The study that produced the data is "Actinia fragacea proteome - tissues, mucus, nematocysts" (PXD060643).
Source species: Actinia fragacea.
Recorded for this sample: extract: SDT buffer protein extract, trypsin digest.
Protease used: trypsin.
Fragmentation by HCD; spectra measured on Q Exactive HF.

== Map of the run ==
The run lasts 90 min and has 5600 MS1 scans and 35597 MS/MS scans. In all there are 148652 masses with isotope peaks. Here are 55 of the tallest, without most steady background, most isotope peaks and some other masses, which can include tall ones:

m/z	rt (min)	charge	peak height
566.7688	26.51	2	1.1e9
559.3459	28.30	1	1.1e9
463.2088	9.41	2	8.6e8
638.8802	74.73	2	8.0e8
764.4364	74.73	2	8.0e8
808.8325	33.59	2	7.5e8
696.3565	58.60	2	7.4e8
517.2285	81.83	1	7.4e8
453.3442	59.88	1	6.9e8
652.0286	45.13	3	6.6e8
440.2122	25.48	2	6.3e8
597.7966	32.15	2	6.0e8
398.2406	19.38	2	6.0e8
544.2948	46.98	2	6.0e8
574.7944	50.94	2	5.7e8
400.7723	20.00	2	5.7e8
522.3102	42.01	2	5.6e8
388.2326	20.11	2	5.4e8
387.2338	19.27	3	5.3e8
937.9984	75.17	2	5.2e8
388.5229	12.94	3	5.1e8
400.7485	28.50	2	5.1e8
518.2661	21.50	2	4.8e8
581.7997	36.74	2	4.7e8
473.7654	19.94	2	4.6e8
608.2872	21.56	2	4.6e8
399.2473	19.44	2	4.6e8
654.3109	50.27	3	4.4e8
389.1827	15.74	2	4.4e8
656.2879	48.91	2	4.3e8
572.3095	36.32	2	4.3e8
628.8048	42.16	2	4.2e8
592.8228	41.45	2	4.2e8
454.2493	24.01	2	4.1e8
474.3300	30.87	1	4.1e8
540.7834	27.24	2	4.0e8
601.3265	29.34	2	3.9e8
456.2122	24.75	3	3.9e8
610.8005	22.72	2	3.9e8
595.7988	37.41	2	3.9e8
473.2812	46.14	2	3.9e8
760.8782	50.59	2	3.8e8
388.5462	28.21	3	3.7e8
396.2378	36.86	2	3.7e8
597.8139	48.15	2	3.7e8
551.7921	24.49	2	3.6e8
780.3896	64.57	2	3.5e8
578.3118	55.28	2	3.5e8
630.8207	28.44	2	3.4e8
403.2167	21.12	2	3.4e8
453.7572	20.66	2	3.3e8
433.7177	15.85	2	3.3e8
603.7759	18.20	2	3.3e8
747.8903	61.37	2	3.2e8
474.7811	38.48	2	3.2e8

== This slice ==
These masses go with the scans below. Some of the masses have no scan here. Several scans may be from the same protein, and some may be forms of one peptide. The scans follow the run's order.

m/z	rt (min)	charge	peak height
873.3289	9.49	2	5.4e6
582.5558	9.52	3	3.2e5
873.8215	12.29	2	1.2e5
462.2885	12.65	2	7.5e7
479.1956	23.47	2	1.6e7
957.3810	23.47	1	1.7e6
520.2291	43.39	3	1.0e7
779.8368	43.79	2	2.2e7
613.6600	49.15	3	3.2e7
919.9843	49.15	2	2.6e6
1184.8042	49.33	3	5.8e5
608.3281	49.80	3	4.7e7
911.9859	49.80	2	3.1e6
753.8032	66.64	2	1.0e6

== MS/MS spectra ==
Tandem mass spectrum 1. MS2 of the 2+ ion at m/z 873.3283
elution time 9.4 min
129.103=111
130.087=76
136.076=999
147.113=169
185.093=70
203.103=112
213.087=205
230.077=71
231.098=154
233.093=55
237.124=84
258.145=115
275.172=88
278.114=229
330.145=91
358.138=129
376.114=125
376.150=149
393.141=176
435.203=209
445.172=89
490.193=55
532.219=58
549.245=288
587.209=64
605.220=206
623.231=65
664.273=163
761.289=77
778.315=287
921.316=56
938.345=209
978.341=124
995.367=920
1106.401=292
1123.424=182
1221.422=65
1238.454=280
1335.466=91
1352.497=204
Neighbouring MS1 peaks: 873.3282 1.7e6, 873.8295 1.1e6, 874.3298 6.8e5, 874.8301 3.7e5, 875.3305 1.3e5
Peak labels: y1 (147.11), y2 (275.17), y3 (435.20), y4 (549.25), y5 (664.27), y6 (778.32), y7 (938.35), y8 (995.37), y9 (1123.42), y10 (1238.45), y11 (1352.50), b2 (231.10), b5 (623.23), y1-H2O (129.10), y1-NH3 (130.09), y2-NH3 (258.15), y4-NH3 (532.22), y6-NH3 (761.29), y7-NH3 (921.32), y8-NH3 (978.34), y9-NH3 (1106.40), y10-NH3 (1221.42), y11-NH3 (1335.47), b2-H2O (213.09), b3-H2O (376.15), b4-H2O (490.19), b5-H2O (605.22), a2 (203.10), internal ND (230.08), internal YN (278.11), internal NDQ (358.14), internal YND (393.14), Y immonium (136.08)
Peptide candidates: {"ETYNDQGC[+57.0215]NDNC[+57.0215]QK": "very strong, 99%"}
Protein: Hemicentin-1-like (LOC116297261, A0A6P8I0R0, Actinia tenebrosa)

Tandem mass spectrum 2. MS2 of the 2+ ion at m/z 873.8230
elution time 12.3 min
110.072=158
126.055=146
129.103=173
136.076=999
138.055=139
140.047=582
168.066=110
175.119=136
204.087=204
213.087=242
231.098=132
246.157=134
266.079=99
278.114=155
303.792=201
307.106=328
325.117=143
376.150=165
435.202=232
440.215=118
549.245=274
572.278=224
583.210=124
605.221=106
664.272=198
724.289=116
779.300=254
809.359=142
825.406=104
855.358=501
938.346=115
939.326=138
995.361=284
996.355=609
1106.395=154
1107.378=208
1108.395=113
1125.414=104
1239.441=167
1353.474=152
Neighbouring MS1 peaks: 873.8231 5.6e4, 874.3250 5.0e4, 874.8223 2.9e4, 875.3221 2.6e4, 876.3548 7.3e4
Against scan 1, this peptide measures about 0.99 Da heavier. Shared peaks include scan 1's b2, y3, y4 and y5. Shifted by that mass: that scan's y6 to 779.30, y7 to 939.33, y8 to 996.36, y10 to 1239.44, y11 to 1353.47.
Peak labels: y3 (435.20), y4 (549.25), y5 (664.27), y6 (779.30), y7 (939.33), y8 (996.36), y10 (1239.44), y11 (1353.47), b2 (231.10), y1-H2O (129.10), y9-H2O (1106.40), y9-NH3 (1107.38), b2-H2O (213.09), b3-H2O (376.15), b5-H2O (605.22), internal YN (278.11), Y immonium (136.08)
Peptide candidates: {"ETYNDQGC[+57.0215]N[+0.9840]DNC[+57.0215]QK": "strong, 95%"}
Protein: Hemicentin-1-like (LOC116297261, A0A6P8I0R0, Actinia tenebrosa)

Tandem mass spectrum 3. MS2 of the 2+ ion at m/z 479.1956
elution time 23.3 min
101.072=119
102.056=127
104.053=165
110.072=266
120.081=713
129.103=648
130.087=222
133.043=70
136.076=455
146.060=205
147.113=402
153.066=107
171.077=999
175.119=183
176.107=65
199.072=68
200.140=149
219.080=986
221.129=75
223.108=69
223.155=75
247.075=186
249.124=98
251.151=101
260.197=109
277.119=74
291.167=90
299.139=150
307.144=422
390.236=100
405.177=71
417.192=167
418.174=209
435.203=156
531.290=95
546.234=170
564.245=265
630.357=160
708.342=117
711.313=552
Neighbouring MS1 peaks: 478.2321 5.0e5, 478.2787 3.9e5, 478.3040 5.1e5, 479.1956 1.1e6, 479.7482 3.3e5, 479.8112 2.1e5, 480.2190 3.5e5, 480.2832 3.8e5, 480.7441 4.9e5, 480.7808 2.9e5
Peak labels: y1 (147.11), y2 (307.14), y3 (435.20), y4 (564.25), y5 (711.31), b2 (247.08), y1-H2O (129.10), y1-NH3 (130.09), y3-H2O (417.19), y3-NH3 (418.17), y4-H2O (546.23), a2 (219.08), internal FE-CO (249.12), internal FE (277.12), internal FEQ (405.18), Q immonium (101.07), E immonium (102.06), M immonium (104.05), F immonium (120.08), C(cam) immonium (133.04)
Peptide candidates: {"DMFEQC[+57.0215]K": "very strong, 99%"}
Protein: Hemicentin-1-like (LOC116297261, A0A6P8I0R0, Actinia tenebrosa)

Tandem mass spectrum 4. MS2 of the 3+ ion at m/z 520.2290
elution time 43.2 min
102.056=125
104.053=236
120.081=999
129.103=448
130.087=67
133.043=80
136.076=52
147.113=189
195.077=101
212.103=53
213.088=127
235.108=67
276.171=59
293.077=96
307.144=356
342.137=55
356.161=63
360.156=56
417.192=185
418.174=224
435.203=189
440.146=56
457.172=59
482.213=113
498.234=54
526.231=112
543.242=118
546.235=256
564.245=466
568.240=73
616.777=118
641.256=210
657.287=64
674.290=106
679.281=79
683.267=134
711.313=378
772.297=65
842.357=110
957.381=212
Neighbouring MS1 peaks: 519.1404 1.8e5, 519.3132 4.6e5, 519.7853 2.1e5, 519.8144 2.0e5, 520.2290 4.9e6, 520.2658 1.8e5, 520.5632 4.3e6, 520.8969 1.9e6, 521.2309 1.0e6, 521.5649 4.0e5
Relative to scan 3, the neutral mass is about 601.29 Da heavier. Shared peaks include scan 3's y1, y2, y3, y4 and y5.
Peak labels: y1 (147.11), y2 (307.14), y3 (435.20), y4 (564.25), y5 (711.31), y5(2+) (356.16), y6 (842.36), y7 (957.38), y8(2+) (543.24), y9(2+) (616.78), y10(2+) (674.29), y11(3+) (482.21), b2 (212.10), y1-H2O (129.10), y1-NH3 (130.09), y3-H2O (417.19), y3-NH3 (418.17), y4-H2O (546.24), b2-NH3 (195.08), b4-NH3 (457.17), internal PD (213.09), internal FK (276.17), internal PDF (360.16), E immonium (102.06), M immonium (104.05), F immonium (120.08), C(cam) immonium (133.04)
Peptide candidates: {"NPDFKDMFEQC[+57.0215]K": "very strong, 99%"}
Protein: Hemicentin-1-like (LOC116297261, A0A6P8I0R0, Actinia tenebrosa)

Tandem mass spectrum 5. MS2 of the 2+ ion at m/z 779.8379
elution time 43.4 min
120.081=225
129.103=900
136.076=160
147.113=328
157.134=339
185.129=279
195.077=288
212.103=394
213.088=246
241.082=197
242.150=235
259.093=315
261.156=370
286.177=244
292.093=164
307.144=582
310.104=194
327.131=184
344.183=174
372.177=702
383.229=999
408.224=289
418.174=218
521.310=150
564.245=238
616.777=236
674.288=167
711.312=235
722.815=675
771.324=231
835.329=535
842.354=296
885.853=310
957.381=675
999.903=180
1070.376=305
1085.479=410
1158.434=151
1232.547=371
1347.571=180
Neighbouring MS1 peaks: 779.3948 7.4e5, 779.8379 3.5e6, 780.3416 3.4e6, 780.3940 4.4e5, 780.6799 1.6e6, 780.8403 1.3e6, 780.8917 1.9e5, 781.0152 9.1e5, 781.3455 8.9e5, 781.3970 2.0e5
The same neutral mass as scan 4, in a different charge state and at about the same time. The peaks in common include that scan's y1, y2, y4, y5, y6, y7, y9(2+) and y10(2+).
Peak labels: y1 (147.11), y2 (307.14), y4 (564.25), y5 (711.31), y6 (842.35), y7 (957.38), y8 (1085.48), y9 (1232.55), y9(2+) (616.78), y10 (1347.57), y10(2+) (674.29), y11(2+) (722.82), b2 (212.10), b3 (327.13), y1-H2O (129.10), y3-NH3 (418.17), b2-NH3 (195.08), b3-NH3 (310.10), precursor-NH3(2+) (771.32), internal PD (213.09), F immonium (120.08)
Peptide candidates: {"NPDFKDMFEQC[+57.0215]K": "very strong, 99%"}
Protein: Hemicentin-1-like (LOC116297261, A0A6P8I0R0, Actinia tenebrosa)

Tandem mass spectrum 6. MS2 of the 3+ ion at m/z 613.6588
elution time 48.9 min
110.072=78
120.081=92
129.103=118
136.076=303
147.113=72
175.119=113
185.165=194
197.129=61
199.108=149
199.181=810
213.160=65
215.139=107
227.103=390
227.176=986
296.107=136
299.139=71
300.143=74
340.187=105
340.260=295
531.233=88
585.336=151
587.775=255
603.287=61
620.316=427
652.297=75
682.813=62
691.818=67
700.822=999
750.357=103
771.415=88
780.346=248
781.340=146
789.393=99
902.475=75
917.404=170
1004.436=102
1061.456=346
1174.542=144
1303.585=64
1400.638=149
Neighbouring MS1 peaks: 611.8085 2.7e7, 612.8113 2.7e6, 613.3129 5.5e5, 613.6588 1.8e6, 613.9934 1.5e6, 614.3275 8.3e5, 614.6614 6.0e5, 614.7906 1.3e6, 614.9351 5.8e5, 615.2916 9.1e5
Peak labels: y1 (175.12), y5 (620.32), y6 (780.35), y8 (1004.44), y9 (1061.46), y9(2+) (531.23), y10 (1174.54), y10(2+) (587.78), y11 (1303.59), y11(2+) (652.30), y12 (1400.64), y12(2+) (700.82), y13(2+) (750.36), b2 (227.18), b3 (340.26), y5-NH3 (603.29), y12-H2O(2+) (691.82), a2 (199.18), internal LV-CO (185.17), internal VP (197.13), internal PE-CO (199.11), internal LV (213.16), internal PE (227.10), internal PEI (340.19), H immonium (110.07), Y immonium (136.08)
Peptide candidates: {"ILLVPEIGAH[+15.9949]C[+57.0215]PAYNR": "very weak, 30%"}
Protein: Hemicentin-1-like (LOC116297261, A0A6P8I0R0, Actinia tenebrosa), if the peptide is right

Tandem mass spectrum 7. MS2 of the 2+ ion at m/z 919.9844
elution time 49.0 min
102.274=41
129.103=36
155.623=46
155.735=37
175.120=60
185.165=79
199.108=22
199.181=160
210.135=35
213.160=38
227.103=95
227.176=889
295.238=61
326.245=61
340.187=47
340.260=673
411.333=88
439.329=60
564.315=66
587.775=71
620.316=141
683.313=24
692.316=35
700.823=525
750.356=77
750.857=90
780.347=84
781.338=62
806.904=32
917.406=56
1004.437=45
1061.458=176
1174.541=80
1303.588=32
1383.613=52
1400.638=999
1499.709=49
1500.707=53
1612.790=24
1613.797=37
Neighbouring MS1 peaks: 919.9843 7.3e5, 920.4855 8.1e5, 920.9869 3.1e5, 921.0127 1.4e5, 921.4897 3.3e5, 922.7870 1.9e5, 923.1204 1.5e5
Peak labels: y1 (175.12), y5 (620.32), y6 (780.35), y8 (1004.44), y9 (1061.46), y10 (1174.54), y10(2+) (587.78), y11 (1303.59), y12 (1400.64), y12(2+) (700.82), y13 (1499.71), y13(2+) (750.36), y14 (1612.79), y14(2+) (806.90), b2 (227.18), b3 (340.26), b4 (439.33), y12-NH3 (1383.61), y12-NH3(2+) (692.32), a2 (199.18), a4 (411.33), internal LV-CO (185.17), internal PE-CO (199.11), internal LV (213.16), internal PE (227.10), internal LLV (326.25), internal PEI (340.19), y13(2+) isotope (750.86), y13 isotope (1500.71), y14 isotope (1613.80)
Peptide candidates: {"ILLVPEIGAH[+15.9949]C[+57.0215]PAYNR": "very weak, 30%"}
Protein: Hemicentin-1-like (LOC116297261, A0A6P8I0R0, Actinia tenebrosa), if the peptide is right

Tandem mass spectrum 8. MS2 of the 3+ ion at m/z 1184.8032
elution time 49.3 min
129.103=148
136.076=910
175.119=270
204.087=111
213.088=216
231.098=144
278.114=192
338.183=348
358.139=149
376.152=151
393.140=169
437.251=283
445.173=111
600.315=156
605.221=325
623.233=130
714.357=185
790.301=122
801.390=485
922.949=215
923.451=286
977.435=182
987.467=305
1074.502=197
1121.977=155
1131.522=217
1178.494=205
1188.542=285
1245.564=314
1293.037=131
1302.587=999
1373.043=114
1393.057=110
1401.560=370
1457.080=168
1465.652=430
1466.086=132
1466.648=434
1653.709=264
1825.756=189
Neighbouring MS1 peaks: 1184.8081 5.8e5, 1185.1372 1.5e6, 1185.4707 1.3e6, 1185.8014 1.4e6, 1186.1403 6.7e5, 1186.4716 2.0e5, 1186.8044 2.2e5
Peak labels: y1 (175.12), y2 (338.18), y3 (437.25), y4 (600.32), y5 (714.36), y6 (801.39), y7 (987.47), y8 (1074.50), y9 (1131.52), y10 (1188.54), y11 (1245.56), y12 (1302.59), y13 (1465.65), y15 (1653.71), y17 (1825.76), y18(2+) (977.44), y21(2+) (1178.49), y23(2+) (1293.04), y24(2+) (1373.04), y25(2+) (1401.56), b2 (231.10), b5 (623.23), y25-NH3(2+) (1393.06), y26-NH3(2+) (1457.08), b2-H2O (213.09), b3-H2O (376.15), b5-H2O (605.22), b7-H2O (790.30), internal YN (278.11), internal NDQ (358.14), internal YND (393.14), Y immonium (136.08), y13 isotope (1466.65)
Peptide candidates: {"ETYNDQGC[+57.0215]NDNC[+57.0215]QKGDGMYGGGGSWSNYVYR": "very strong, 99%"}
Protein: Hemicentin-1-like (LOC116297261, A0A6P8I0R0, Actinia tenebrosa)

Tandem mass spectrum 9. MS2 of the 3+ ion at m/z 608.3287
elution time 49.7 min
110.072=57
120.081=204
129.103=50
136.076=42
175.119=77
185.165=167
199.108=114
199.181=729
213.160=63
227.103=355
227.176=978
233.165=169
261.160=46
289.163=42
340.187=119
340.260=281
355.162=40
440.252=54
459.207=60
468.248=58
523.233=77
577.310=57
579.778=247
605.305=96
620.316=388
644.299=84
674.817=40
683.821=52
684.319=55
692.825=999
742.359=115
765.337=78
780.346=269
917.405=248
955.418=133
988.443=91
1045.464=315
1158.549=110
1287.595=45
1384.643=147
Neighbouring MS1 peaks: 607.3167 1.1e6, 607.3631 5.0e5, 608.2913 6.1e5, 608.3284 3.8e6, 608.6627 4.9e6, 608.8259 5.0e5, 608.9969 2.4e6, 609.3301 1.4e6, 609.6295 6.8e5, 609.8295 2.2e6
Peak labels: y1 (175.12), y2 (289.16), y5 (620.32), y6 (780.35), y7 (917.41), y7(2+) (459.21), y8 (988.44), y9 (1045.46), y9(2+) (523.23), y10 (1158.55), y10(2+) (579.78), y11 (1287.60), y11(2+) (644.30), y12 (1384.64), y12(2+) (692.83), y13(2+) (742.36), b2 (227.18), b3 (340.26), y12-H2O(2+) (683.82), y12-NH3(2+) (684.32), a2 (199.18), internal LV-CO (185.17), internal PE-CO (199.11), internal LV (213.16), internal PE (227.10), internal PEI (340.19), internal PEIGA (468.25), internal PEIGAH (605.31), H immonium (110.07), Y immonium (136.08)
Peptide candidates: {"ILLVPEIGAHC[+57.0215]PAYNR": "very strong, 99%"}
Protein: Hemicentin-1-like (LOC116297261, A0A6P8I0R0, Actinia tenebrosa)

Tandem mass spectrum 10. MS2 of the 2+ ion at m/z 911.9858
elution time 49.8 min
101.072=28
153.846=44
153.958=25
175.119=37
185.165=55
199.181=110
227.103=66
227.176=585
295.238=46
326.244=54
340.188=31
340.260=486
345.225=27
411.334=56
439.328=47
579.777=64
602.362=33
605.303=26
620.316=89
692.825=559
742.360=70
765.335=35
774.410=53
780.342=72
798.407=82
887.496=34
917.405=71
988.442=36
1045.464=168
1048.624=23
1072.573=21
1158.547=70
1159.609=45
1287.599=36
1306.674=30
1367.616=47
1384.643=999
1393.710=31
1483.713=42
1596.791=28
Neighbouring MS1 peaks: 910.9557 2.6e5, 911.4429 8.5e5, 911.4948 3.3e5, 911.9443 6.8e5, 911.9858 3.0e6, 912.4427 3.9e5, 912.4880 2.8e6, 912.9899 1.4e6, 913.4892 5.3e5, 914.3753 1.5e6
Same neutral mass as scan 9, in a different charge state and at about the same time. Shared peaks include scan 9's y8, y9, y10, y10(2+), y11, y12, y12(2+) and y13(2+).
Peak labels: y1 (175.12), y5 (620.32), y6 (780.34), y7 (917.41), y8 (988.44), y9 (1045.46), y10 (1158.55), y10(2+) (579.78), y11 (1287.60), y12 (1384.64), y12(2+) (692.83), y13 (1483.71), y13(2+) (742.36), y14 (1596.79), b2 (227.18), b3 (340.26), b4 (439.33), y12-NH3 (1367.62), a2 (199.18), a4 (411.33), internal PE (227.10), internal LLV (326.24), internal PEI (340.19), internal PEIGAH (605.30)
Peptide candidates: {"ILLVPEIGAHC[+57.0215]PAYNR": "very strong, 99%"}
Protein: Hemicentin-1-like (LOC116297261, A0A6P8I0R0, Actinia tenebrosa)

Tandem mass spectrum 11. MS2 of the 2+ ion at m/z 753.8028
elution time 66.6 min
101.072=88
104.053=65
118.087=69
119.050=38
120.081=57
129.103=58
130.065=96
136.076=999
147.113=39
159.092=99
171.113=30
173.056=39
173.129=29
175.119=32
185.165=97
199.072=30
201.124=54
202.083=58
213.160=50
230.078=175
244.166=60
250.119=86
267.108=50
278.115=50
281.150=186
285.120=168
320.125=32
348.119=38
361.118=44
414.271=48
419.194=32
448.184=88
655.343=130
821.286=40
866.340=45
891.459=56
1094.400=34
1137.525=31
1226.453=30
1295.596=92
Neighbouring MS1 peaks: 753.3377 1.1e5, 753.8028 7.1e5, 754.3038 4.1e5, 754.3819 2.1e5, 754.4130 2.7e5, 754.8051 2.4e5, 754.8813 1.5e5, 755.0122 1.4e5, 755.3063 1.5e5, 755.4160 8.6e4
Peak labels: y1 (118.09), y2 (281.15), b2 (173.06), b3 (230.08), b4 (361.12), b13 (1226.45), b10-H2O (821.29), b12-H2O (1094.40), a3 (202.08), internal NY-CO (250.12), internal NY (278.12), M immonium (104.05), Y immonium (136.08), W immonium (159.09)
Peptide candidates: {"GDGMYGGGGSWSNYV": "strong, 85%"}
Protein: Hemicentin-1-like (LOC116297261, A0A6P8I0R0, Actinia tenebrosa)

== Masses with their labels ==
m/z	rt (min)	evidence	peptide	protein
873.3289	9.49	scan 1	ETYNDQGC[+57.0215]NDNC[+57.0215]QK	Hemicentin-1-like (A0A6P8I0R0)
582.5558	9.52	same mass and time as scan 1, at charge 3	ETYNDQGC[+57.0215]NDNC[+57.0215]QK	Hemicentin-1-like (A0A6P8I0R0)
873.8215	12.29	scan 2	ETYNDQGC[+57.0215]N[+0.9840]DNC[+57.0215]QK	Hemicentin-1-like (A0A6P8I0R0)
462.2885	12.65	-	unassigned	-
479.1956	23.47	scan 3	DMFEQC[+57.0215]K	Hemicentin-1-like (A0A6P8I0R0)
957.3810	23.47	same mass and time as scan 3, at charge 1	DMFEQC[+57.0215]K	Hemicentin-1-like (A0A6P8I0R0)
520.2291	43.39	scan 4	NPDFKDMFEQC[+57.0215]K	Hemicentin-1-like (A0A6P8I0R0)
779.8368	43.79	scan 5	NPDFKDMFEQC[+57.0215]K	Hemicentin-1-like (A0A6P8I0R0)
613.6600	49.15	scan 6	ILLVPEIGAH[+15.9949]C[+57.0215]PAYNR (only a guess)	Hemicentin-1-like (A0A6P8I0R0), if the peptide is right
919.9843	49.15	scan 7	ILLVPEIGAH[+15.9949]C[+57.0215]PAYNR (only a guess)	Hemicentin-1-like (A0A6P8I0R0), if the peptide is right
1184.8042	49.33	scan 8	ETYNDQGC[+57.0215]NDNC[+57.0215]QKGDGMYGGGGSWSNYVYR	Hemicentin-1-like (A0A6P8I0R0)
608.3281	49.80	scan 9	ILLVPEIGAHC[+57.0215]PAYNR	Hemicentin-1-like (A0A6P8I0R0)
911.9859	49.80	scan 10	ILLVPEIGAHC[+57.0215]PAYNR	Hemicentin-1-like (A0A6P8I0R0)
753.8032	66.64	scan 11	GDGMYGGGGSWSNYV	Hemicentin-1-like (A0A6P8I0R0)

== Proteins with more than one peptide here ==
- Scans 1, 2, 3, 4, 5, 8, 9, 10 and 11: 6 peptides of Hemicentin-1-like (LOC116297261, A0A6P8I0R0, Actinia tenebrosa). These scans cover residues 49-60, 87-117 and 135-150 of its 1064 residues. Scans 6 and 7 may belong here too.